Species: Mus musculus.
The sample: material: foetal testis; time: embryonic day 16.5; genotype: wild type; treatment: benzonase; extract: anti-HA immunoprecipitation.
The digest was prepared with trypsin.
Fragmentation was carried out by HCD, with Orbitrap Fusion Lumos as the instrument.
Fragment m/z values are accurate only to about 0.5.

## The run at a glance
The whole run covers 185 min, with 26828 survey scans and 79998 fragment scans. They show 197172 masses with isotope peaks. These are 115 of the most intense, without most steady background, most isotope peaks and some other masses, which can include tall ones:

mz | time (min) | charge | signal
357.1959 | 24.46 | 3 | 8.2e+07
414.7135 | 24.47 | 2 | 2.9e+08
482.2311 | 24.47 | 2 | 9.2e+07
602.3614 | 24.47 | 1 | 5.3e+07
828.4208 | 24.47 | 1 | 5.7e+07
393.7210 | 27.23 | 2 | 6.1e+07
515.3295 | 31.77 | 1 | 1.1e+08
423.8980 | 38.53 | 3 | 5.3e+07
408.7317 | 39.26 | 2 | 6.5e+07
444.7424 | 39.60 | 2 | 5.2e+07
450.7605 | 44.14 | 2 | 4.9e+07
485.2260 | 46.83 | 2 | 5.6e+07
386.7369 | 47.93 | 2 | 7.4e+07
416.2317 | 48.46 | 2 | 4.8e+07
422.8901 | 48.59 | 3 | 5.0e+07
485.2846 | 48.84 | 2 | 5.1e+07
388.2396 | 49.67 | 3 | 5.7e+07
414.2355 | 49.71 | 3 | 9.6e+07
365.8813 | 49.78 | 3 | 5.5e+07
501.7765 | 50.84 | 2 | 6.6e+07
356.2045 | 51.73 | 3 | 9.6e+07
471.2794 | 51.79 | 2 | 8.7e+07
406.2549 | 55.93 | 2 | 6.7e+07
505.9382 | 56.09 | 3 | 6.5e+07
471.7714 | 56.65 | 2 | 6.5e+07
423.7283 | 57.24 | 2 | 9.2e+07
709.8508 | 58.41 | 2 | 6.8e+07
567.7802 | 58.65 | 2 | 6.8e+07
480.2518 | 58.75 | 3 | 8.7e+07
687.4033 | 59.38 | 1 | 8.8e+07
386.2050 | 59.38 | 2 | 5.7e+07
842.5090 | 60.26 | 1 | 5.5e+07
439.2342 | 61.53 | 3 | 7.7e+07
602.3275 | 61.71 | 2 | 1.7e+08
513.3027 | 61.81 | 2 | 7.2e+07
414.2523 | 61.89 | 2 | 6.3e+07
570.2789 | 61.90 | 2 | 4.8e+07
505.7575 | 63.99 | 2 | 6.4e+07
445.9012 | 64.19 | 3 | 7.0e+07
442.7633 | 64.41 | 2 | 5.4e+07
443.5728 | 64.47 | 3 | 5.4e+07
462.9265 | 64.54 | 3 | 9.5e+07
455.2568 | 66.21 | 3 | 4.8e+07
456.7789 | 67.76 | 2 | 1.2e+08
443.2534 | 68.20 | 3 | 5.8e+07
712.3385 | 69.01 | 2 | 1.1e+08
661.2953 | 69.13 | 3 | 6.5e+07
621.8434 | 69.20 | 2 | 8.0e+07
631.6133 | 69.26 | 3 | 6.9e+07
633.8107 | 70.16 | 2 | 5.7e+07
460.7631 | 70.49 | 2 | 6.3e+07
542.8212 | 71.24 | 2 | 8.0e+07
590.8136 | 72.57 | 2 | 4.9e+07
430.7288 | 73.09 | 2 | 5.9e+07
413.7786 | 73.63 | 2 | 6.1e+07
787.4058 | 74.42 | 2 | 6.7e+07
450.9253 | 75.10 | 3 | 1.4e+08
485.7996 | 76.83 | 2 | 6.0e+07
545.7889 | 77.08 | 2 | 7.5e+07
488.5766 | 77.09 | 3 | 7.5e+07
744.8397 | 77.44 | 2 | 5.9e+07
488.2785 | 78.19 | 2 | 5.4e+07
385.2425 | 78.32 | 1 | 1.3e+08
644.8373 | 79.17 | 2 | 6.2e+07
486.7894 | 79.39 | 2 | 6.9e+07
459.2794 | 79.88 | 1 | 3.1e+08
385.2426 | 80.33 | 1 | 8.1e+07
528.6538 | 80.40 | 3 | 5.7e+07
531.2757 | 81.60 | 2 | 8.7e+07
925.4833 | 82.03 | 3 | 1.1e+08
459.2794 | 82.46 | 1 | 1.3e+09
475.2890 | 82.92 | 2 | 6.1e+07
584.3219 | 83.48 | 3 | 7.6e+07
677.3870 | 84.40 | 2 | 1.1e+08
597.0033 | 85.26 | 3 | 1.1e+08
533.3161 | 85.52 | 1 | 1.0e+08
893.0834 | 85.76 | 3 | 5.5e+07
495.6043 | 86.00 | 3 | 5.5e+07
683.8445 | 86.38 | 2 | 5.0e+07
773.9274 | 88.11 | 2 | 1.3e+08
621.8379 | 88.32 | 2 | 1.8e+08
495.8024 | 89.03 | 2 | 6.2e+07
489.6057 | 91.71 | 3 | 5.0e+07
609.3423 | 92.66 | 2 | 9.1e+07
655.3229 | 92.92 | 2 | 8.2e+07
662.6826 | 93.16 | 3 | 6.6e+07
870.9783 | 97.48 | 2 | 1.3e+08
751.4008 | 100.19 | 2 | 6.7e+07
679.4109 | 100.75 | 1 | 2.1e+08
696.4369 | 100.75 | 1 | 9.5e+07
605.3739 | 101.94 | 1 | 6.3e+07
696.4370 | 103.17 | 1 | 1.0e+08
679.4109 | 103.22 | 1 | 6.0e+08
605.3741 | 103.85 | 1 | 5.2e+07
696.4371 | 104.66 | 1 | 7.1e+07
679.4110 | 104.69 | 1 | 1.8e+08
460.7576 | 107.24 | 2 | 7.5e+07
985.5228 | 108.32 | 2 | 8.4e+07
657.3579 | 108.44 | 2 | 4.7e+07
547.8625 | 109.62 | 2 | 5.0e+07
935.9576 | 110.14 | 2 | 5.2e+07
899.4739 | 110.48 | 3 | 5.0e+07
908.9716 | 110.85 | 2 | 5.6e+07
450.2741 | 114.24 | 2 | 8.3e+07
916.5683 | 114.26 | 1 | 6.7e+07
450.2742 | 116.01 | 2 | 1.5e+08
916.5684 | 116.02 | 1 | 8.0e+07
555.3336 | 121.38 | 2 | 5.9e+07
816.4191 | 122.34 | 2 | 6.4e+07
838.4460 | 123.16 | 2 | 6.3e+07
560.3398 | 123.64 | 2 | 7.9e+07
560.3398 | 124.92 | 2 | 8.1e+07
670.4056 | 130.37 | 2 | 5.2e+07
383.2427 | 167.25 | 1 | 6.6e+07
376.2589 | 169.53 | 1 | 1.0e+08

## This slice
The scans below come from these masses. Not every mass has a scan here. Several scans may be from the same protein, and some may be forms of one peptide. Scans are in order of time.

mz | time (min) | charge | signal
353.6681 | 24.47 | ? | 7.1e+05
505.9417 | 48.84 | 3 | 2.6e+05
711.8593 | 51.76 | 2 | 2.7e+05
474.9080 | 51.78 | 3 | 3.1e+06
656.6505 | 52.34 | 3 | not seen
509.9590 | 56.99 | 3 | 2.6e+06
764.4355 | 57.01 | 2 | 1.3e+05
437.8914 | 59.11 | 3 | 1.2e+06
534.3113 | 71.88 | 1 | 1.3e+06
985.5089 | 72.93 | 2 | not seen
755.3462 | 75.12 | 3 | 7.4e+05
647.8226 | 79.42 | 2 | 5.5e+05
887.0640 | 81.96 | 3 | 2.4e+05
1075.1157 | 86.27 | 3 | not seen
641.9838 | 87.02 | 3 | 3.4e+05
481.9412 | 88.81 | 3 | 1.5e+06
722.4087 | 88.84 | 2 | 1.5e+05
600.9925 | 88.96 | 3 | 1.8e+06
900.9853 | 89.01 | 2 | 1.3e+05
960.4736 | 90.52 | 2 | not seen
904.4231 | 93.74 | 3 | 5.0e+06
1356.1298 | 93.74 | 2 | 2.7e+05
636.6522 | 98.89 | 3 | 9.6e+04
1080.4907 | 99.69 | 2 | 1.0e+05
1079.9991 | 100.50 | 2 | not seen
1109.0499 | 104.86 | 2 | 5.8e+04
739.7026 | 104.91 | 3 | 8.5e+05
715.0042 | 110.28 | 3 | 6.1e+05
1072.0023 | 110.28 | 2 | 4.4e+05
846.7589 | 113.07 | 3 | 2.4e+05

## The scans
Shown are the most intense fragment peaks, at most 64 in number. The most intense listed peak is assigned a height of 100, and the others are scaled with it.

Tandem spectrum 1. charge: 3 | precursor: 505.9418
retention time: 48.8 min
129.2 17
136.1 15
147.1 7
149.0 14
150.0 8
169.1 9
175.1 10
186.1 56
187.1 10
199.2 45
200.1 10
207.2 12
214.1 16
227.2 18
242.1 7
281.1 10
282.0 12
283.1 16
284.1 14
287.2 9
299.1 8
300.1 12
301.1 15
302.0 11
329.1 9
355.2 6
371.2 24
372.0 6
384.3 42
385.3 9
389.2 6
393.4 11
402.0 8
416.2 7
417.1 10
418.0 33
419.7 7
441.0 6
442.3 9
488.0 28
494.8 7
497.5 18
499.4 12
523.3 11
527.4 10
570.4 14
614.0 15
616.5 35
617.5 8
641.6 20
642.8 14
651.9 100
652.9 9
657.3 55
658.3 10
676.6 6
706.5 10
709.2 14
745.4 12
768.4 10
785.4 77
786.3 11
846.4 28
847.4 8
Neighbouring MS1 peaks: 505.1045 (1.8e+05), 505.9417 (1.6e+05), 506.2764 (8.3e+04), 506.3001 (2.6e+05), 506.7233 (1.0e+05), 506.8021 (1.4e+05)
Ions assigned: 175.1 [y1 +R] | 389.2 [y3 +TL] | 745.4 [y6 +QEV] | 846.4 [y7 +T] | 523.3 [y9(2+) +AK] | 616.5 [y11(2+) +GE] | 651.9 [y12(2+) +A] | 214.1 [b2 +NV] | 371.2 [y3-18] | 186.1 [a2] | 488.0 [y8(2+) or y4] | 372.0 [y3-18 iso1] | 847.4 [y7 iso1]
First choice: NVAGEAKTQEVTLR
Certainty: high, 99%
From: Peroxidasin homolog (Pxdn, Q3UQ28)

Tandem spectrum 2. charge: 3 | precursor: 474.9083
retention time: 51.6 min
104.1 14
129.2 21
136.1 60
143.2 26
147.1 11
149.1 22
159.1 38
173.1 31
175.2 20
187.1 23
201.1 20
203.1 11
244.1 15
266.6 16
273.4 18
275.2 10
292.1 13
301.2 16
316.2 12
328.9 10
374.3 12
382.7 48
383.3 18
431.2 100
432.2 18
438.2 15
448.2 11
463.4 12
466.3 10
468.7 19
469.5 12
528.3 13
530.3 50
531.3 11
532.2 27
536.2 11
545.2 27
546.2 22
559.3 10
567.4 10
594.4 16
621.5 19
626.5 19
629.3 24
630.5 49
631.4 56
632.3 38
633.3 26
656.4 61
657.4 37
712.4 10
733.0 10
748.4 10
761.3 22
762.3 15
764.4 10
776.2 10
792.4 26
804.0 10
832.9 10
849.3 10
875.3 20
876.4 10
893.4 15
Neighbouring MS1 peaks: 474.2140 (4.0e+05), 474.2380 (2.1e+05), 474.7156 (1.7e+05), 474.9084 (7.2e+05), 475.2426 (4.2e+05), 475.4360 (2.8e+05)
Ions assigned: 175.2 [y1 +R] | 374.3 [y3 +QA] | 431.2 [y4 +G] | 530.3 [y5 +V] | 631.4 [y6 +T] | 316.2 [y6(2+)] | 630.5 [y11(2+)] | 532.2 [b4] | 629.3 [b5 +P] | 792.4 [b6 +Y] | 893.4 [b7 +T] | 875.3 [b7-18] | 136.1 [Imm-Y] | 432.2 [y4 iso1] | 531.3 [y5 iso1] | 876.4 [b7-18 iso1]
First choice: YPRDPYTVGQAR
Certainty: high, 99%
From: Peroxidasin homolog (Pxdn, Q3UQ28)

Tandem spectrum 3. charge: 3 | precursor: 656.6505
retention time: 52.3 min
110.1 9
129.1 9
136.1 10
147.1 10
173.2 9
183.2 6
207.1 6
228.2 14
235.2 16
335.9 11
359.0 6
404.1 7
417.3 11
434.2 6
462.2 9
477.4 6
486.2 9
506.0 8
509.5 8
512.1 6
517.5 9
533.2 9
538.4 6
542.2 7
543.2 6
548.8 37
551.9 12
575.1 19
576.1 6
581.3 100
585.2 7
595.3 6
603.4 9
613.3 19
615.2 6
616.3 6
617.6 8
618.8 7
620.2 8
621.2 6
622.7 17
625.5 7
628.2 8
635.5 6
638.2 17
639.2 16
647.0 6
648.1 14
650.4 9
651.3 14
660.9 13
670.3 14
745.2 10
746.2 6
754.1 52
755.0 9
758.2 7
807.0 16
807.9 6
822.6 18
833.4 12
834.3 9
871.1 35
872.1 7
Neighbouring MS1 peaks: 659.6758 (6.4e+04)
Ions assigned: 147.1 [y1 +K] | 404.1 [y3 +TR] | 533.2 [y4 +E] | 670.3 [y5 +H] | 335.9 [y5(2+)] | 417.3 [y6(2+) +Y] | 517.5 [y8(2+) +TV] | 603.4 [y10(2+) +GD] | 660.9 [y11(2+) +D] | 754.1 [y12(2+) +W] | 822.6 [y13(2+) +H] | 548.8 [y13(3+)] | 871.1 [y14(2+) +P] | 581.3 [y14(3+)] | 228.2 [b2 +LN] | 462.2 [b4 +PH] | 129.1 [y1-18] | 434.2 [a4] | 575.1 [y9(2+) or y14-18(3+)] | 833.4 [y6 or b14(2+)] | 110.1 [Imm-H] | 136.1 [Imm-Y]
First choice: LNPHWDGDTVYHETRK
Certainty: high, 99%
From: Peroxidasin homolog (Pxdn, Q3UQ28)

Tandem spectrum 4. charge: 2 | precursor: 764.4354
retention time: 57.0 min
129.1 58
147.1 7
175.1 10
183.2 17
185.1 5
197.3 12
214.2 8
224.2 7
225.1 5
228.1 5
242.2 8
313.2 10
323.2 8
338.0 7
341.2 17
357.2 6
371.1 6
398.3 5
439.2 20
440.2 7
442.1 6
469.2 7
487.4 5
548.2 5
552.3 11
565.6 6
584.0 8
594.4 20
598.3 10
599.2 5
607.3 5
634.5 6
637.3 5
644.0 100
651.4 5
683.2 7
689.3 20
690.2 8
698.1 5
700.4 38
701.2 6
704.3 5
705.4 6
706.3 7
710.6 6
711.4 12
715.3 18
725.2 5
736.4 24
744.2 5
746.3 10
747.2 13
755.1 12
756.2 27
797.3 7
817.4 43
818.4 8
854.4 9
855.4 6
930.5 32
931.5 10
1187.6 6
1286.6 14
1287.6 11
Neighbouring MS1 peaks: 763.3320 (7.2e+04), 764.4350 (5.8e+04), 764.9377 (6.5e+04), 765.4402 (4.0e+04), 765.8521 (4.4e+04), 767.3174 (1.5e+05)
Ions assigned: 175.1 [y1 +R] | 338.0 [y2 +Y] | 439.2 [y3 +T] | 552.3 [y4 +I] | 689.3 [y5 +H] | 817.4 [y6 +Q] | 930.5 [y7 +I] | 1187.6 [y10 +GAE] | 594.4 [y10(2+)] | 1286.6 [y11 +V] | 644.0 [y11(2+)] | 700.4 [y12(2+) +I] | 242.2 [b2 +KI] | 341.2 [b3 +V] | 398.3 [b4 +G] | 469.2 [b5 +A] | 598.3 [b6 +E] | 711.4 [b7 +I] | 224.2 [b2-18] | 323.2 [b3-18] | 214.2 [a2] | 313.2 [a3] | 756.2 [p-17(2+)] | 440.2 [y3 iso1] | 599.2 [b6 iso1] | 690.2 [y5 iso1] | 818.4 [y6 iso1] | 931.5 [y7 iso1] | 1287.6 [y11 iso1]
First choice: KIVGAEIQHITYR
Certainty: high, 99%
From: Peroxidasin homolog (Pxdn, Q3UQ28)

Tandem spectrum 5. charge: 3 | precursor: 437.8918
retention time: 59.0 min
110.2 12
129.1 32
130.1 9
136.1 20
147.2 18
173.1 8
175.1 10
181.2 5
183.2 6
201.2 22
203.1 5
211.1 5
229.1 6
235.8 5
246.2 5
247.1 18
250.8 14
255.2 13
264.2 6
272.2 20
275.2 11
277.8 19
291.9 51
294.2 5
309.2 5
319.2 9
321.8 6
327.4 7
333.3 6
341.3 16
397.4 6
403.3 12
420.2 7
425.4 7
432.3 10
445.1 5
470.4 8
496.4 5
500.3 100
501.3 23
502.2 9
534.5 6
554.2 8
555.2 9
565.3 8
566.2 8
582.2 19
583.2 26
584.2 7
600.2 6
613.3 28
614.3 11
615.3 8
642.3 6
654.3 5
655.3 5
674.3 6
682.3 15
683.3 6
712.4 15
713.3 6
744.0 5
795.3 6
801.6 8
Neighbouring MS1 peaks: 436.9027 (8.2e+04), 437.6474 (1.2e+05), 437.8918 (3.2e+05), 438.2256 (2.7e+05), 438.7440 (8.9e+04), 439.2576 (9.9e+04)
Ions assigned: 175.1 [y1 +R] | 272.2 [y2 +P] | 403.3 [y3 +M] | 500.3 [y4 +P] | 250.8 [y4(2+)] | 613.3 [y5 +L] | 712.4 [y6 +V] | 425.4 [y7(2+) +H] | 600.2 [b5] | 255.2 [y2-17] | 275.2 [b2-17] | 582.2 [b5-18] | 291.9 [b5-18(2+)] | 682.3 [b6-17] | 795.3 [b7-17] | 264.2 [a2] | 341.3 [b6-18(2+) or y9(3+)] | 432.3 [p-18(3+)] | 110.2 [Imm-H] | 136.1 [Imm-Y] | 501.3 [y4 iso1] | 614.3 [y5 iso1] | 683.3 [b6-17 iso1] | 713.3 [y6 iso1]
First choice: QYNGHVLPMPR
Certainty: high, 99%
From: Peroxidasin homolog (Pxdn, Q3UQ28)

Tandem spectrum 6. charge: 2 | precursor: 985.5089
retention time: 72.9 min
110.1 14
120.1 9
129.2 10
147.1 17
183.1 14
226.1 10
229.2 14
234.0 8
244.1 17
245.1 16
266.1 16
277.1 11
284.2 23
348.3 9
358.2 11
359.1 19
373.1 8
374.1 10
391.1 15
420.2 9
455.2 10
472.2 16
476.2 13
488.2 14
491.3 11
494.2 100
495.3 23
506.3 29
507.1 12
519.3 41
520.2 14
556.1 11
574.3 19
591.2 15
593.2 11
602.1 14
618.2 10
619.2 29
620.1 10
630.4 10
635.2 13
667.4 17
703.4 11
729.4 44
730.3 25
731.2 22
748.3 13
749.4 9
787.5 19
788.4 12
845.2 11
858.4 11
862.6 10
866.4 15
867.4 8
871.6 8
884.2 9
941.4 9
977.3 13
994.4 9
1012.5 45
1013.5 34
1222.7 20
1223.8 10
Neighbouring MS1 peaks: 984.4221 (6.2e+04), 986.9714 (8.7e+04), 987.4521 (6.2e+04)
Ions assigned: 147.1 [y1 +K] | 284.2 [y2 +H] | 494.2 [y4 +PL] | 593.2 [y5 +V] | 787.5 [y7 +GH] | 1012.5 [y9 +PQ] | 1222.7 [y11 +PI] | 871.6 [y15(2+)] | 229.2 [b2 +LD] | 358.2 [b3 +E] | 472.2 [b4 +N] | 619.2 [b5 +F] | 748.3 [b6 +E] | 845.2 [b7 +P] | 266.1 [y2-18] | 476.2 [y4-18] | 455.2 [b4-17] | 602.1 [b5-17] | 941.4 [b8-17] | 591.2 [a5] | 110.1 [Imm-H] | 120.1 [Imm-F] | 495.3 [y4 iso1] | 620.1 [b5 iso1] | 788.4 [y7 iso1] | 1013.5 [y9 iso1] | 1223.8 [y11 iso1]
First choice: LDENFEPIPQGHVPLHK
Certainty: high, 99%
From: Peroxidasin homolog (Pxdn, Q3UQ28)

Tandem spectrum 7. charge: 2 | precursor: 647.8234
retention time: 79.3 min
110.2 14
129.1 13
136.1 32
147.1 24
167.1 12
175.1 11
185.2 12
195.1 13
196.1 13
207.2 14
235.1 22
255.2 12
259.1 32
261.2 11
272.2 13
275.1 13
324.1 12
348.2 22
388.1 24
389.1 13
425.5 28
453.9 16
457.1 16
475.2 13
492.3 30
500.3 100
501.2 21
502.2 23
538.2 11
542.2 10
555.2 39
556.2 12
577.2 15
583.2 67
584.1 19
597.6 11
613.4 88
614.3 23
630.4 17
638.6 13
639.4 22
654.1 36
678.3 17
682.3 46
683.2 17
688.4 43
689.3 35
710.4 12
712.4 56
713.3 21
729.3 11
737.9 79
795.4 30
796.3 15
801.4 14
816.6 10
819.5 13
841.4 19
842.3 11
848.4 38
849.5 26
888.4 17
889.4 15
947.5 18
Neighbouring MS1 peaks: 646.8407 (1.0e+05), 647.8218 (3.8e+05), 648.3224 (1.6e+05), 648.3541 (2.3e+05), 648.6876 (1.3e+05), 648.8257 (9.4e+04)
Against scan 5, the neutral mass is about 17.02 Da lighter. Shared peaks include that scan's y1, y2, y4, y5, y6 and y7(2+). Moved by the same mass: that scan's b5 to 583.2.
Ions assigned: 175.1 [y1 +R] | 272.2 [y2 +P] | 500.3 [y4 +PM] | 613.4 [y5 +L] | 712.4 [y6 +V] | 849.5 [y7 +H] | 425.5 [y7(2+)] | 453.9 [y8(2+) +G] | 275.1 [b2 +[Gln->pyro-Glu]-QY] | 389.1 [b3 +N] | 583.2 [b5 +GH] | 682.3 [b6 +V] | 795.4 [b7 +L] | 255.2 [y2-17] | 110.2 [Imm-H] | 136.1 [Imm-Y] | 501.2 [y4 iso1] | 584.1 [b5 iso1] | 614.3 [y5 iso1] | 683.2 [b6 iso1] | 713.3 [y6 iso1] | 796.3 [b7 iso1]
First choice: [Gln->pyro-Glu]-QYNGHVLPMPR
Certainty: high, 99%
From: Peroxidasin homolog (Pxdn, Q3UQ28)

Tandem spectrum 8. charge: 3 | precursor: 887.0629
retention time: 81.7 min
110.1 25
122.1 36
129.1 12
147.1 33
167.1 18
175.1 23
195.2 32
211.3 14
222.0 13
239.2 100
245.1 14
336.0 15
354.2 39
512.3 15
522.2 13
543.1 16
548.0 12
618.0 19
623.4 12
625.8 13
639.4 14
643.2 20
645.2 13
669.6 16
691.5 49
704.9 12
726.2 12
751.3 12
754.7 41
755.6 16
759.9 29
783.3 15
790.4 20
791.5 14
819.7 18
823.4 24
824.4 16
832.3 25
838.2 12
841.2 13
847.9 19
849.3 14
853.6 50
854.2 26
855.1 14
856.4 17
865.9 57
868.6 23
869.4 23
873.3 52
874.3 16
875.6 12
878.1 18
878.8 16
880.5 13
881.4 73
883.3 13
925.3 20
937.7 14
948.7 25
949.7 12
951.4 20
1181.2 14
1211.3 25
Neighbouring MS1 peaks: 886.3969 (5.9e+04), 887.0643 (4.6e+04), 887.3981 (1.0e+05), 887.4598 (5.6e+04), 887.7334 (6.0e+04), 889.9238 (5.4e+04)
Ions assigned: 175.1 [y1 +R] | 522.2 [y4 +AFE] | 623.4 [y5 +T] | 823.4 [y7 +SL] | 951.4 [y9 +GA] | 643.2 [y11(2+) +M[Oxidation]W] | 691.5 [y12(2+) +P] | 759.9 [y13(2+) +H] | 880.5 [y15(2+) +LQ] | 937.7 [y16(2+) +N] | 1211.3 [y21(2+)] | 853.6 [y22(3+) +H] | 239.2 [b2 +TH] | 354.2 [b3 +D] | 883.3 [b15(2+) or b8-17] | 110.1 [Imm-H] | 824.4 [y7 iso1]
First choice: THDGTC[Carbamidomethyl]NNLQHPM[Oxidation]WGASLTAFER
Certainty: high, 99%
From: Peroxidasin homolog (Pxdn, Q3UQ28)

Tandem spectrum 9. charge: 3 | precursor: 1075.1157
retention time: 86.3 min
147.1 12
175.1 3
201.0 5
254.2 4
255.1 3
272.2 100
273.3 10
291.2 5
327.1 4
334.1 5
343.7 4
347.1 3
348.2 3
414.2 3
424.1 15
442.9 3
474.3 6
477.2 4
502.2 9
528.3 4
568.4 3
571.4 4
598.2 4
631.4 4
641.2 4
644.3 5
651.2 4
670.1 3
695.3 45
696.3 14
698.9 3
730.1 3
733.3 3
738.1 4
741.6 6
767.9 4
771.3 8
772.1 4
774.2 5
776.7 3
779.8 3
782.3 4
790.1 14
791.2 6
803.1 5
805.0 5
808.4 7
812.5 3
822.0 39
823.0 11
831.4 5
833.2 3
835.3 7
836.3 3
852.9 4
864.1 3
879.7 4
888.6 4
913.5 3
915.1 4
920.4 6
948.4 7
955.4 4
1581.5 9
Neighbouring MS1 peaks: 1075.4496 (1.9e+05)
Ions assigned: 175.1 [y1 +R] | 272.2 [y2 +P] | 598.2 [y5 +PND] | 695.3 [y6 +P] | 808.4 [y7 +I] | 955.4 [y8 +M[Oxidation]] | 571.4 [y10(2+) +SV] | 822.0 [y14(2+)] | 1581.5 [b14] | 888.6 [b16(2+) +PP] | 254.2 [y2-18] | 696.3 [y6 iso1]
First choice: FSDGQHC[Carbamidomethyl]SSVC[Carbamidomethyl]SNDPPC[Carbamidomethyl]FSVM[Oxidation]IPPNDPR
Certainty: fairly high, 90%
From: Peroxidasin homolog (Pxdn, Q3UQ28)

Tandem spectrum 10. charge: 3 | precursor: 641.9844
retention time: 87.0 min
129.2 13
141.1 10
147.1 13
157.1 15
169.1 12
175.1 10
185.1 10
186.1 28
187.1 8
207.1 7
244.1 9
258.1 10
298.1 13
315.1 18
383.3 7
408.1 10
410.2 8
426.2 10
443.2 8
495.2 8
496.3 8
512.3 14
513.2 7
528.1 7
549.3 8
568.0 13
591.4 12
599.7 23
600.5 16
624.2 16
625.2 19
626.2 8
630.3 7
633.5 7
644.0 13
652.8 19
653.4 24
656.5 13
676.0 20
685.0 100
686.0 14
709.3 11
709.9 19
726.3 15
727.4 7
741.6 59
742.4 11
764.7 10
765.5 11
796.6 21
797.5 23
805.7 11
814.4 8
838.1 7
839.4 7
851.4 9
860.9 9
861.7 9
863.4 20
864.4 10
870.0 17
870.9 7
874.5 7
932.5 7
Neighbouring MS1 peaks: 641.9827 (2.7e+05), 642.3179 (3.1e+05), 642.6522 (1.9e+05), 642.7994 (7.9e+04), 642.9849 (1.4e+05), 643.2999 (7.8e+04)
Ions assigned: 175.1 [y1 +R] | 512.3 [y3 +W[Trp->Kynurenin]F] | 625.2 [y4 +L] | 863.4 [y6 +HT] | 549.3 [y8(2+) +SM[Oxidation]] | 656.5 [y10(2+) +LT] | 685.0 [y11(2+) +G] | 741.6 [y12(2+) +L] | 805.7 [y13(2+) +Q] | 870.0 [y14(2+) +E] | 186.1 [b2 +AN] | 315.1 [b3 +E] | 443.2 [b4 +Q] | 157.1 [y1-18] | 495.2 [y3-17] | 426.2 [b4-17] | 599.7 [y9(2+) or b11(2+)] | 709.3 [b7-17 or y5-17] | 726.3 [b7 or y5] | 626.2 [y4 iso1] | 864.4 [y6 iso1]
First choice: ANEQLGLTSM[Oxidation]HTLW[Trp->Kynurenin]FR
Certainty: fairly high, 85%
Could also be: something else (very low, 15%)
From: Peroxidasin homolog (Pxdn, Q3UQ28)

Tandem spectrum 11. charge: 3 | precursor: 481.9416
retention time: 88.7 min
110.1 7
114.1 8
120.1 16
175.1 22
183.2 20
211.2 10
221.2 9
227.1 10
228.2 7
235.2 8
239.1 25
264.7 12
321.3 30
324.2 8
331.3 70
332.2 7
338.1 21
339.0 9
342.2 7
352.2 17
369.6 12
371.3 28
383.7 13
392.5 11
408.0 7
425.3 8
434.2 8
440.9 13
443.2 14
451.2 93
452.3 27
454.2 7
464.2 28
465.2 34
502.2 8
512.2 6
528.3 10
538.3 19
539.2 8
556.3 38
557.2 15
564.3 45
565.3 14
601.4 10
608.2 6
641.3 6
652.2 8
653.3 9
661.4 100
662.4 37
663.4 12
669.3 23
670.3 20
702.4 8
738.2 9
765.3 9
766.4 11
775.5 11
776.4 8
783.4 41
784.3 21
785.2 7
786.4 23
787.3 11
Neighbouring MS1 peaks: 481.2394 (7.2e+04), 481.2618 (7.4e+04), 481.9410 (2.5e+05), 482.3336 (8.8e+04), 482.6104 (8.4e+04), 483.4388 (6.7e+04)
Ions assigned: 175.1 [y1 +R] | 338.1 [y2 +Y] | 451.2 [y3 +L] | 564.3 [y4 +L] | 661.4 [y5 +P] | 331.3 [y5(2+)] | 775.5 [y6 +N] | 342.2 [b3 +FGH] | 443.2 [b4 +T] | 556.3 [b5 +L] | 669.3 [b6 +I] | 783.4 [b7 +N] | 392.5 [b7(2+)] | 440.9 [b8(2+) +P] | 434.2 [y3-17] | 425.3 [b4-18] | 538.3 [b5-18] | 110.1 [Imm-H] | 120.1 [Imm-F] | 452.3 [y3 iso1] | 539.2 [b5-18 iso1] | 557.2 [b5 iso1] | 565.3 [y4 iso1] | 662.4 [y5 iso1] | 784.3 [b7 iso1]
First choice: FGHTLINPLLYR
Certainty: high, 99%
From: Peroxidasin homolog (Pxdn, Q3UQ28)

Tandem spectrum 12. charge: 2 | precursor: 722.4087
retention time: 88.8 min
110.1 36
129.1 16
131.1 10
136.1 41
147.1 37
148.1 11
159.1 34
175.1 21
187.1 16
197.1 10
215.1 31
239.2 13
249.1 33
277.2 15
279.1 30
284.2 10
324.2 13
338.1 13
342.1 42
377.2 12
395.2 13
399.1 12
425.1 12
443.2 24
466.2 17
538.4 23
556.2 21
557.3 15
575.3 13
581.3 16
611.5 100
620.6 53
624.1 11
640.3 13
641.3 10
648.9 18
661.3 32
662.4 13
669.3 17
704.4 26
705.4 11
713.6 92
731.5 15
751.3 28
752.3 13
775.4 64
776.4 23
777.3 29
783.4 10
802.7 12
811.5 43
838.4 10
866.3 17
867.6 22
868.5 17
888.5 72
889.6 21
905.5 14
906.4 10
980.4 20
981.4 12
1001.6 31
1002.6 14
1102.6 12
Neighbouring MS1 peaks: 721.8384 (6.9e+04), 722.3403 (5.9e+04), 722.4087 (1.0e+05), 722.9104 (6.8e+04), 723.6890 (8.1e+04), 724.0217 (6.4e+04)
Same neutral mass as scan 11, in a different charge state and at about the same time. Recurring here: scan 11's b4, b5, b6, b7, y1, y2, y5 and y6.
Ions assigned: 175.1 [y1 +R] | 338.1 [y2 +Y] | 661.3 [y5 +PLL] | 775.4 [y6 +N] | 888.5 [y7 +I] | 1001.6 [y8 +L] | 1102.6 [y9 +T] | 620.6 [y10(2+) +H] | 648.9 [y11(2+) +G] | 342.1 [b3 +FGH] | 443.2 [b4 +T] | 556.2 [b5 +L] | 669.3 [b6 +I] | 783.4 [b7 +N] | 187.1 [b2-18] | 324.2 [b3-18] | 425.1 [b4-18] | 713.6 [p-18(2+)] | 110.1 [Imm-H] | 136.1 [Imm-Y] | 662.4 [y5 iso1] | 776.4 [y6 iso1] | 889.6 [y7 iso1] | 1002.6 [y8 iso1]
First choice: FGHTLINPLLYR
Certainty: high, 99%
From: Peroxidasin homolog (Pxdn, Q3UQ28)

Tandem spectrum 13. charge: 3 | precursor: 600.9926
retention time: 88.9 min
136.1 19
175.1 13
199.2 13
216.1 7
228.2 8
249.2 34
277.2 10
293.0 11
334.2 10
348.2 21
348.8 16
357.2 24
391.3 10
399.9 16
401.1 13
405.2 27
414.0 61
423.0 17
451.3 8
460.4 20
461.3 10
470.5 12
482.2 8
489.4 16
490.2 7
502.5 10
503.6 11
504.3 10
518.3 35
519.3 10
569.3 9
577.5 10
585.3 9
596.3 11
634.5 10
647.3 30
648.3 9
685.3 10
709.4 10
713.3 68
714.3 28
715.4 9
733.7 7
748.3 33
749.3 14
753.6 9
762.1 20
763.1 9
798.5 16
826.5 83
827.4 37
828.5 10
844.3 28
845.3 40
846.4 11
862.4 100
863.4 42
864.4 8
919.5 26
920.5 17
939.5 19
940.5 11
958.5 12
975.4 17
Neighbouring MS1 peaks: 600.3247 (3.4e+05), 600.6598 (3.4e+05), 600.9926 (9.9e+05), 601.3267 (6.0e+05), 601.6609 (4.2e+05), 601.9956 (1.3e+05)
Ions assigned: 175.1 [y1 +R] | 405.2 [y3 +TE] | 518.3 [y4 +L] | 647.3 [y5 +E] | 748.3 [y6 +T] | 862.4 [y7 +N] | 975.4 [y8 +L] | 585.3 [b5] | 713.3 [b6 +Q] | 357.2 [b6(2+)] | 826.5 [b7 +L] | 414.0 [b7(2+)] | 939.5 [b8 +L] | 470.5 [b8(2+)] | 958.5 [y8-17] | 685.3 [a6] | 519.3 [y4 iso1] | 648.3 [y5 iso1] | 714.3 [b6 iso1] | 749.3 [y6 iso1] | 827.4 [b7 iso1] | 863.4 [y7 iso1] | 940.5 [b8 iso1]
First choice: MRIPSQLLNTELTER
Certainty: high, 99%
From: Peroxidasin homolog (Pxdn, Q3UQ28)

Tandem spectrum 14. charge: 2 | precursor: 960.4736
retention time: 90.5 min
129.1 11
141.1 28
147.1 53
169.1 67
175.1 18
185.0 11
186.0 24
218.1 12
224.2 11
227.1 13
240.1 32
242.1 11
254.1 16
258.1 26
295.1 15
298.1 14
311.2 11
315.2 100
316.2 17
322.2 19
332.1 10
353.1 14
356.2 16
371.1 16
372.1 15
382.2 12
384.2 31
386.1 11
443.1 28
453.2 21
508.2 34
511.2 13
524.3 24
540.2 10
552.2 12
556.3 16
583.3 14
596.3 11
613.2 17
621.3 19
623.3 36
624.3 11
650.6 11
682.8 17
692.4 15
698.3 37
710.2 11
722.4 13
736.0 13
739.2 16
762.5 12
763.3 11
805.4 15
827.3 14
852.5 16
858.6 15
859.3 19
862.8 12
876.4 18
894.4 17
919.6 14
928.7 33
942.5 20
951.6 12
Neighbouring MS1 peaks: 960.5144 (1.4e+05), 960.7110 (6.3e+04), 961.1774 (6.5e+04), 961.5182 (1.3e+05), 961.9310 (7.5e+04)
Against scan 10, the neutral mass is about 4.00 Da lighter. Shared peaks include that scan's b2, b3, b4 and y1. Moved by the same mass, divided by the ion's charge: that scan's y3 to 508.2, y4 to 621.3, y6 to 859.3, y11(2+) to 682.8.
Ions assigned: 175.1 [y1 +R] | 322.2 [y2 +F] | 508.2 [y3 +W] | 621.3 [y4 +L] | 722.4 [y5 +T] | 859.3 [y6 +H] | 682.8 [y11(2+)] | 186.0 [b2 +AN] | 315.2 [b3 +E] | 443.1 [b4 +Q] | 556.3 [b5 +L] | 613.2 [b6 +G] | 298.1 [b3-17] | 596.3 [b6-17] | 698.3 [a7] | 951.6 [p-18(2+)]
First choice: ANEQLGLTSM[Oxidation]HTLWFR
Certainty: high, 99%
From: Peroxidasin homolog (Pxdn, Q3UQ28)

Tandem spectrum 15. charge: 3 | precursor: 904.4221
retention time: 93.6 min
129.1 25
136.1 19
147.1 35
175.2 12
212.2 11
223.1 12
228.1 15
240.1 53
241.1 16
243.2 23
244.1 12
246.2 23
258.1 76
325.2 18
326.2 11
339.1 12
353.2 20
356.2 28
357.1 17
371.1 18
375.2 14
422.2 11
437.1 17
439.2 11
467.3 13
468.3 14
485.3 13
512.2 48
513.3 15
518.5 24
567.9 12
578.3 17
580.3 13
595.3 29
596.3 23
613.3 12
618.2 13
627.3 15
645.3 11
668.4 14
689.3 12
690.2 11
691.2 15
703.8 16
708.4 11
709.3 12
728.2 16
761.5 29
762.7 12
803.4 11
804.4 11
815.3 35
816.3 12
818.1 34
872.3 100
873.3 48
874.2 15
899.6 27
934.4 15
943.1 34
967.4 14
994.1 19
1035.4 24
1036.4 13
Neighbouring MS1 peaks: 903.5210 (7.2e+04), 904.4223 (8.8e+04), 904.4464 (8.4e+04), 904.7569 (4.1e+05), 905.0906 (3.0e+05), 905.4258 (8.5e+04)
Ions assigned: 246.2 [y2 +AR] | 375.2 [y3 +E] | 512.2 [y4 +H] | 627.3 [y5 +D] | 728.2 [y6 +T] | 815.3 [y7 +S] | 872.3 [y8 +G] | 1035.4 [y9 +Y] | 567.9 [y10(2+) +V] | 668.4 [y12(2+) +SN] | 703.8 [y13(2+) +A] | 761.5 [y14(2+) +D] | 818.1 [y15(2+) +I] | 899.6 [y16(2+) +Y] | 943.1 [y17(2+) +S] | 258.1 [b2 +EQ] | 371.1 [b3 +I] | 485.3 [b4 +N] | 613.3 [b5 +Q] | 689.3 [b12(2+)] | 228.1 [y2-18] | 240.1 [b2-18] | 353.2 [b3-18] | 595.3 [b5-18] | 708.4 [b6-18] | 709.3 [b6-17] | 136.1 [Imm-Y] | 513.3 [y4 iso1] | 816.3 [y7 iso1] | 873.3 [y8 iso1] | 1036.4 [y9 iso1]
First choice: EQINQLTSYIDASNVYGSTDHEAR
Certainty: high, 99%
From: Peroxidasin homolog (Pxdn, Q3UQ28)

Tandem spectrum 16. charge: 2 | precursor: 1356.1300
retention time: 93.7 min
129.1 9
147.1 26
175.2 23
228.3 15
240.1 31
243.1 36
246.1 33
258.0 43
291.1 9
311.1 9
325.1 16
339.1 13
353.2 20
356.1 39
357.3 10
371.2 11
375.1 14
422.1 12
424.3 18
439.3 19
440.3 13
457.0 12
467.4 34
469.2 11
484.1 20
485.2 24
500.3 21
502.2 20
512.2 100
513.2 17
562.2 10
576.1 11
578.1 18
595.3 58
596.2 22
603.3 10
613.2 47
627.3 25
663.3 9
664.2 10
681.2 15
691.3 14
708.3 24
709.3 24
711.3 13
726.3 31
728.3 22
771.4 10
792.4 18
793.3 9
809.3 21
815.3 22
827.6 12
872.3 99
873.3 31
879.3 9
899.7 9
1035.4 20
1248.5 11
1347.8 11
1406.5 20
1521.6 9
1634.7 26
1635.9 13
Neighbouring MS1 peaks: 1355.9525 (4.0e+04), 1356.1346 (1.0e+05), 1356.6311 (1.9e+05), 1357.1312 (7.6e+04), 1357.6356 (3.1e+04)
Same neutral mass as scan 15, at another charge and at about the same time. The peaks in common include scan 15's y2, y3, y4, y5, y6, y7, y8 and y9.
Ions assigned: 175.2 [y1 +R] | 246.1 [y2 +A] | 375.1 [y3 +E] | 512.2 [y4 +H] | 627.3 [y5 +D] | 728.3 [y6 +T] | 815.3 [y7 +S] | 872.3 [y8 +G] | 1035.4 [y9 +Y] | 1248.5 [y11 +NV] | 1406.5 [y13 +AS] | 1521.6 [y14 +D] | 1634.7 [y15 +I] | 258.0 [b2 +EQ] | 371.2 [b3 +I] | 485.2 [b4 +N] | 613.2 [b5 +Q] | 726.3 [b6 +L] | 711.3 [y6-17] | 240.1 [b2-18] | 353.2 [b3-18] | 595.3 [b5-18] | 708.3 [b6-18] | 709.3 [b6-17] | 809.3 [b7-18] | 513.2 [y4 iso1] | 873.3 [y8 iso1]
First choice: EQINQLTSYIDASNVYGSTDHEAR
Certainty: high, 99%
From: Peroxidasin homolog (Pxdn, Q3UQ28)

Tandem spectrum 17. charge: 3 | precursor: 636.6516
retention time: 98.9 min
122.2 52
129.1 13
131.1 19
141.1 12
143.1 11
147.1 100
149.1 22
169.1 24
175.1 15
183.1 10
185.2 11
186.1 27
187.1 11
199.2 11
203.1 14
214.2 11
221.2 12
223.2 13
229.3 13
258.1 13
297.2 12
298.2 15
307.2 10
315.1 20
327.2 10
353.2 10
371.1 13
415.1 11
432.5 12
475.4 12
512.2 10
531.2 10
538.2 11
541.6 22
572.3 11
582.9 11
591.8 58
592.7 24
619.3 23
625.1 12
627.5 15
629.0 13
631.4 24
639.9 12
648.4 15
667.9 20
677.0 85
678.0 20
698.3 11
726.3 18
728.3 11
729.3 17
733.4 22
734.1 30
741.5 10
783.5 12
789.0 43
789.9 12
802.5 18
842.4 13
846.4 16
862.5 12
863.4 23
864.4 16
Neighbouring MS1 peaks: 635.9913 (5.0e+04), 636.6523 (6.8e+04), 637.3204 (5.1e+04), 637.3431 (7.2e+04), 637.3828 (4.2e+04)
Relative to scan 10, the neutral mass is about 16.00 Da lighter. Recurring here: that scan's b2, b3, y1, y3, y4 and y6. Shifted by that mass, divided by the ion's charge: that scan's y10(2+) to 648.4, y11(2+) to 677.0, y12(2+) to 733.4.
Ions assigned: 175.1 [y1 +R] | 512.2 [y3 +W[Trp->Kynurenin]F] | 625.1 [y4 +L] | 863.4 [y6 +HT] | 648.4 [y10(2+)] | 677.0 [y11(2+) +G] | 733.4 [y12(2+) +L] | 186.1 [b2 +AN] | 315.1 [b3 +E] | 591.8 [y9(2+) or b11(2+)] | 726.3 [y5 or b7] | 864.4 [y6 iso1]
First choice: ANEQLGLTSMHTLW[Trp->Kynurenin]FR
Certainty: fairly high, 85%
Could also be: something else (very low, 15%)
From: Peroxidasin homolog (Pxdn, Q3UQ28)

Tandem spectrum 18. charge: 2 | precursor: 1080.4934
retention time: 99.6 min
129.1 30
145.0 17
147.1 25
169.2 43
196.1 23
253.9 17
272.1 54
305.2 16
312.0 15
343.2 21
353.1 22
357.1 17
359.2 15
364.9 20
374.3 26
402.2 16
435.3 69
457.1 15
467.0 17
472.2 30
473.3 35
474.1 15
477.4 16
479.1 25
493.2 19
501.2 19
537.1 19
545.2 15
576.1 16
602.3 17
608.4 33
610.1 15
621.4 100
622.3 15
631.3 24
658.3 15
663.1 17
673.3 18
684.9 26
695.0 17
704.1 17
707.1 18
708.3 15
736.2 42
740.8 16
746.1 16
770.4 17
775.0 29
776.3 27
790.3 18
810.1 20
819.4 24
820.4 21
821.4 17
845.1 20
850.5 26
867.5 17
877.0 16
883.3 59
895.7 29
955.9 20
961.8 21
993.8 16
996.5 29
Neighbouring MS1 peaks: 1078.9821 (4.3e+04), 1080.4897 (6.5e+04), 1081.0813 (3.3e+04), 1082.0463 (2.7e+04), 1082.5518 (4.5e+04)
Ions assigned: 435.3 [y3 +YPR] | 621.4 [y5 +SV] | 883.3 [y7 +M[Oxidation]N[Deamidated]] | 996.5 [y8 +L] | 147.1 [a2] | 343.2 [a4] | 272.1 [y2 or b3] | 622.3 [y5 iso1]
First choice: SSPVC[Carbamidomethyl]GSGMTSLLM[Oxidation]N[Deamidated]SVYPR
Certainty: low, 60%
Could also be: SSPVC[Carbamidomethyl]GSGM[Oxidation]TSLLMN[Deamidated]SVYPR (very low, 10%); something else (very low, 30%)
Localization is not certain.
From: Peroxidasin homolog (Pxdn, Q3UQ28), if the peptide is right

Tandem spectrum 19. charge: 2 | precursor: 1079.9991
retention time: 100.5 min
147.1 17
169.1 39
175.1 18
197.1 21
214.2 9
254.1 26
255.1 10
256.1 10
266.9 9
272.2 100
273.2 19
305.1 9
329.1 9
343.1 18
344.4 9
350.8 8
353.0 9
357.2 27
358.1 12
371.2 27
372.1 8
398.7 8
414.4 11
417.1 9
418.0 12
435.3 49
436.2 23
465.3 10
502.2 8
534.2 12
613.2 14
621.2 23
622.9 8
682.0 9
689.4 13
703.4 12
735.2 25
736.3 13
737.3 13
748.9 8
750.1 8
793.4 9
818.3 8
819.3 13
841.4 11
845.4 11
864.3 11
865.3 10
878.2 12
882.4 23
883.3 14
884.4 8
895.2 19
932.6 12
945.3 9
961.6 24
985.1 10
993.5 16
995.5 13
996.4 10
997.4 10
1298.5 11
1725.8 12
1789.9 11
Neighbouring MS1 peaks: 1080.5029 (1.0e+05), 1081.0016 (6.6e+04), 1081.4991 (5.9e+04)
Ions assigned: 272.2 [y2 +PR] | 435.3 [y3 +Y] | 534.2 [y4 +V] | 621.2 [y5 +S] | 882.4 [y7 +M[Oxidation]N] | 995.5 [y8 +L] | 895.2 [y16(2+)] | 371.2 [b4] | 417.1 [y3-18] | 254.1 [b3-18] | 845.4 [b9-18] | 147.1 [a2] | 343.1 [a4] | 175.1 [b2 or y1] | 372.1 [b4 iso1] | 883.3 [y7 iso1] | 996.4 [y8 iso1]
First choice: SSPVC[Carbamidomethyl]GSGMTSLLM[Oxidation]NSVYPR
Certainty: fairly high, 90%
From: Peroxidasin homolog (Pxdn, Q3UQ28)

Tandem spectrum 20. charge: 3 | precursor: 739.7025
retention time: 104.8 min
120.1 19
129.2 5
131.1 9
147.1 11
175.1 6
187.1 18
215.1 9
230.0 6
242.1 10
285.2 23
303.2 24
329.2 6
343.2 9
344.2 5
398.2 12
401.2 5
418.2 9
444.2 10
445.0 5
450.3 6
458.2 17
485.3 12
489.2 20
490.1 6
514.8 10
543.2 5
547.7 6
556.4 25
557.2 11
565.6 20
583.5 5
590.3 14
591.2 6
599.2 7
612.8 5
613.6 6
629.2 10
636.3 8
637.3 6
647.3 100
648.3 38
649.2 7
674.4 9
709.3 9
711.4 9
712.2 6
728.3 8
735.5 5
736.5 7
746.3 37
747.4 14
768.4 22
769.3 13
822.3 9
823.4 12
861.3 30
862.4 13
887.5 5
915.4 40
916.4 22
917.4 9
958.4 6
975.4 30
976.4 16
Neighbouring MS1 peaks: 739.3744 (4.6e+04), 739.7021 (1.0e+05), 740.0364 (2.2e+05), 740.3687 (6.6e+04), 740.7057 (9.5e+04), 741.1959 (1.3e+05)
Ions assigned: 175.1 [y1 +R] | 303.2 [y3 +AG] | 418.2 [y4 +D] | 489.2 [y5 +A] | 590.3 [y6 +T] | 647.3 [y7 +G] | 746.3 [y8 +V] | 861.3 [y9 +D] | 975.4 [y10 +N] | 398.2 [b3 +FHI] | 485.3 [b4 +S] | 711.4 [b6 +PE] | 768.4 [b7 +G] | 915.4 [b8 +F] | 458.2 [b8(2+)] | 514.8 [b9(2+) +L] | 565.6 [b10(2+) +T] | 736.5 [b13(2+) +IND] | 401.2 [y4-17] | 629.2 [y7-18] | 556.4 [b10-18(2+)] | 612.8 [b11-18(2+)] | 887.5 [a8] | 285.2 [b2 or y3-18] | 120.1 [Imm-F] | 490.1 [y5 iso1] | 591.2 [y6 iso1] | 648.3 [y7 iso1] | 747.4 [y8 iso1] | 769.3 [b7 iso1] | 862.4 [y9 iso1] | 916.4 [b8 iso1] | 976.4 [y10 iso1]
First choice: FHISPEGFLTINDVGTADAGR
Certainty: high, 99%
From: Peroxidasin homolog (Pxdn, Q3UQ28)

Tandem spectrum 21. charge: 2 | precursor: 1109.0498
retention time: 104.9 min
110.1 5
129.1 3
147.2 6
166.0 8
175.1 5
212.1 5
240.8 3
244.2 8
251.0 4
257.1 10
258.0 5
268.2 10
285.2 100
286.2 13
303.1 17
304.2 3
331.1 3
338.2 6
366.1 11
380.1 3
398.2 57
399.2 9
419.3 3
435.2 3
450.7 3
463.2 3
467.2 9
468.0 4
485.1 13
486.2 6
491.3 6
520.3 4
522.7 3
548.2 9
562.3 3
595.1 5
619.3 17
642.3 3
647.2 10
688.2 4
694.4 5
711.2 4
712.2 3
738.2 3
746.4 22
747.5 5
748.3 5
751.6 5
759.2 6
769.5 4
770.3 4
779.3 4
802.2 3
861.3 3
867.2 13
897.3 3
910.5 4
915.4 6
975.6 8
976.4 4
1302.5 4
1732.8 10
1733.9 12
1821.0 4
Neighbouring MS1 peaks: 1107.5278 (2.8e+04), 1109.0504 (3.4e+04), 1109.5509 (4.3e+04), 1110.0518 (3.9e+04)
The same neutral mass as scan 20, at another charge and at about the same time. Shared peaks include that scan's b4, b6, b8, y1, y3, y7, y8 and y9.
Ions assigned: 175.1 [y1 +R] | 303.1 [y3 +AG] | 647.2 [y7] | 746.4 [y8 +V] | 861.3 [y9 +D] | 1302.5 [y13] | 1732.8 [y17] | 867.2 [y17(2+)] | 910.5 [y18(2+) +S] | 398.2 [b3 +FHI] | 485.1 [b4 +S] | 711.2 [b6 +PE] | 915.4 [b8 +GF] | 268.2 [b2-17] | 380.1 [b3-18] | 467.2 [b4-18] | 897.3 [b8-18] | 257.1 [a2] | 285.2 [b2 or y3-18] | 110.1 [Imm-H] | 399.2 [b3 iso1] | 486.2 [b4 iso1] | 747.5 [y8 iso1] | 1733.9 [y17 iso1]
First choice: FHISPEGFLTINDVGTADAGR
Certainty: high, 99%
From: Peroxidasin homolog (Pxdn, Q3UQ28)

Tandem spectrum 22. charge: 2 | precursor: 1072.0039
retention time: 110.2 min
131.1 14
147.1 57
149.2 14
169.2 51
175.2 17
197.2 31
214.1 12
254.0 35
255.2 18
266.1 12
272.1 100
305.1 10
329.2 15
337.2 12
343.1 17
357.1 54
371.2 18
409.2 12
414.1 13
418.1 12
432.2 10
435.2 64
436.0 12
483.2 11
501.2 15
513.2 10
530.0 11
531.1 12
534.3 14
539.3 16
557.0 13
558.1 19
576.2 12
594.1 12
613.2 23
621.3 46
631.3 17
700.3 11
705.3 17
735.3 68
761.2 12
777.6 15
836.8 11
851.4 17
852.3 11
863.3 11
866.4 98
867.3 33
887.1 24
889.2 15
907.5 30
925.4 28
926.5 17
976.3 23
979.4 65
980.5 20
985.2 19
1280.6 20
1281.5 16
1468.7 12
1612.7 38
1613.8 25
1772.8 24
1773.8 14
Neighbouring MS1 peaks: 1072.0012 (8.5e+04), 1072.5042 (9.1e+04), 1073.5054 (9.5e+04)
Against scan 19, the neutral mass is about 15.99 Da lighter. The peaks in common include that scan's b4, y3, y4 and y5. Moved by the same mass, divided by the ion's charge: scan 19's y7 to 866.4, y8 to 979.4, y16(2+) to 887.1.
Ions assigned: 435.2 [y3 +YPR] | 534.3 [y4 +V] | 621.3 [y5 +S] | 735.3 [y6 +N] | 866.4 [y7 +M] | 979.4 [y8 +L] | 1280.6 [y11 +TSL] | 1468.7 [y13 +GM] | 1612.7 [y15 +GS] | 1772.8 [y16 +C[Carbamidomethyl]] | 887.1 [y16(2+)] | 985.2 [y18(2+) +PV] | 371.2 [b4] | 531.1 [b5 +C[Carbamidomethyl]] | 863.3 [b9] | 418.1 [y3-17] | 513.2 [b5-18] | 147.1 [a2] | 343.1 [a4] | 175.2 [y1 or b2] | 254.0 [b3-18 or y2-18] | 272.1 [y2 or b3] | 867.3 [y7 iso1] | 980.5 [y8 iso1] | 1281.5 [y11 iso1] | 1613.8 [y15 iso1] | 1773.8 [y16 iso1]
First choice: SSPVC[Carbamidomethyl]GSGMTSLLMNSVYPR
Certainty: high, 99%
From: Peroxidasin homolog (Pxdn, Q3UQ28)

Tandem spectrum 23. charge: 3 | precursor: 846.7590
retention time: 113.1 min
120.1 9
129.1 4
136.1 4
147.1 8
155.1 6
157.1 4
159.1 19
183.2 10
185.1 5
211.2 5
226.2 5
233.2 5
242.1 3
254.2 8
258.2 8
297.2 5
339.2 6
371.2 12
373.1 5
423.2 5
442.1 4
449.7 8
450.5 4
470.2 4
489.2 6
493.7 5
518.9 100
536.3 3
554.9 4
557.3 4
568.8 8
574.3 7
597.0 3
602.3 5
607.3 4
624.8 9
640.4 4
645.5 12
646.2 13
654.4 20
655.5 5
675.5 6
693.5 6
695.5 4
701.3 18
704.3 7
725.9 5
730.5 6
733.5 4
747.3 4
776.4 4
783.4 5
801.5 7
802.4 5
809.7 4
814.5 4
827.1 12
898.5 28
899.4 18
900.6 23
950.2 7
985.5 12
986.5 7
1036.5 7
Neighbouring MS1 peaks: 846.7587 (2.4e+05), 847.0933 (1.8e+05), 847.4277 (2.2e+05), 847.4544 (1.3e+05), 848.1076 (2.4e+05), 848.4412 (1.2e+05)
Ions assigned: 147.1 [y1 +K] | 489.2 [y4 +TQL] | 602.3 [y5 +L] | 730.5 [y6 +Q] | 801.5 [y7 +A] | 898.5 [y8 +P] | 449.7 [y8(2+)] | 985.5 [y9 +S] | 693.5 [y13(2+)] | 557.3 [b5] | 747.3 [b6 +W[Trp->Kynurenin]] | 654.4 [b11(2+)] | 518.9 [b13(3+) +VF] | 129.1 [y1-18] | 242.1 [y2-18] | 371.2 [y3-17] | 155.1 [b2-18] | 120.1 [Imm-F] | 136.1 [Imm-Y] | 899.4 [y8 iso1] | 986.5 [y9 iso1]
First choice: DGDRLW[Trp->Kynurenin]YENPGVFSPAQLTQLK
Certainty: fairly high, 85%
Could also be: something else (very low, 15%)
From: Peroxidasin homolog (Pxdn, Q3UQ28)

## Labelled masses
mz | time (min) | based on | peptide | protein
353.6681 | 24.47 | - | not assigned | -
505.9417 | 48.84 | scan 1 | NVAGEAKTQEVTLR | Pxdn
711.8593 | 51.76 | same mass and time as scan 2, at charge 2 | YPRDPYTVGQAR | Pxdn
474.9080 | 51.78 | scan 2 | YPRDPYTVGQAR | Pxdn
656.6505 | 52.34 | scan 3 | LNPHWDGDTVYHETRK | Pxdn
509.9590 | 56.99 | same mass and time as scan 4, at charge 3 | KIVGAEIQHITYR | Pxdn
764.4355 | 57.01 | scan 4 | KIVGAEIQHITYR | Pxdn
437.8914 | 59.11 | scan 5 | QYNGHVLPMPR | Pxdn
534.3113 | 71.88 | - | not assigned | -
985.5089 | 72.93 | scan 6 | LDENFEPIPQGHVPLHK | Pxdn
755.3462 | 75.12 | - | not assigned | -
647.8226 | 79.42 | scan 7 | [Gln->pyro-Glu]-QYNGHVLPMPR | Pxdn
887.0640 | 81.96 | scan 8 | THDGTC[Carbamidomethyl]NNLQHPM[Oxidation]WGASLTAFER | Pxdn
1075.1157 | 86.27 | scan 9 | FSDGQHC[Carbamidomethyl]SSVC[Carbamidomethyl]SNDPPC[Carbamidomethyl]FSVM[Oxidation]IPPNDPR | Pxdn
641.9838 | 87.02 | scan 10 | ANEQLGLTSM[Oxidation]HTLW[Trp->Kynurenin]FR | Pxdn
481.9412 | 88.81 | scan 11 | FGHTLINPLLYR | Pxdn
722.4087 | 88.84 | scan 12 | FGHTLINPLLYR | Pxdn
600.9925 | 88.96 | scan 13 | MRIPSQLLNTELTER | Pxdn
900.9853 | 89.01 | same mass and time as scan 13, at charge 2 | MRIPSQLLNTELTER | Pxdn
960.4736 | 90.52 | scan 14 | ANEQLGLTSM[Oxidation]HTLWFR | Pxdn
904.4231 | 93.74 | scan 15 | EQINQLTSYIDASNVYGSTDHEAR | Pxdn
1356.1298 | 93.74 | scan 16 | EQINQLTSYIDASNVYGSTDHEAR | Pxdn
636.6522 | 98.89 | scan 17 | ANEQLGLTSMHTLW[Trp->Kynurenin]FR | Pxdn
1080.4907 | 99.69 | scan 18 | SSPVC[Carbamidomethyl]GSGMTSLLM[Oxidation]N[Deamidated]SVYPR (uncertain) | Pxdn, if the peptide is right
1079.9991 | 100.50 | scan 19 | SSPVC[Carbamidomethyl]GSGMTSLLM[Oxidation]NSVYPR | Pxdn
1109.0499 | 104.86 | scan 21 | FHISPEGFLTINDVGTADAGR | Pxdn
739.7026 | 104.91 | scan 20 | FHISPEGFLTINDVGTADAGR | Pxdn
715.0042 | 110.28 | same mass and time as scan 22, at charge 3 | SSPVC[Carbamidomethyl]GSGMTSLLMNSVYPR | Pxdn
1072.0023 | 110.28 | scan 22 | SSPVC[Carbamidomethyl]GSGMTSLLMNSVYPR | Pxdn
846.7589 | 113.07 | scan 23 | DGDRLW[Trp->Kynurenin]YENPGVFSPAQLTQLK | Pxdn

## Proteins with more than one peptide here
- Scans 1, 2, 3, 4, 5, 6, 7, 8, 9, 10, 11, 12, 13, 14, 15, 16, 17, 19, 20, 21, 22 and 23: 15 peptides of Peroxidasin homolog (Pxdn, Q3UQ28). These scans cover residues 318-331, 568-588, 660-671, 740-762, 783-793, 838-865, 878-921, 975-990, 1002-1029, 1069-1097, 1125-1139 and 1242-1263 of its 1475 residues. Scan 18 may belong here too.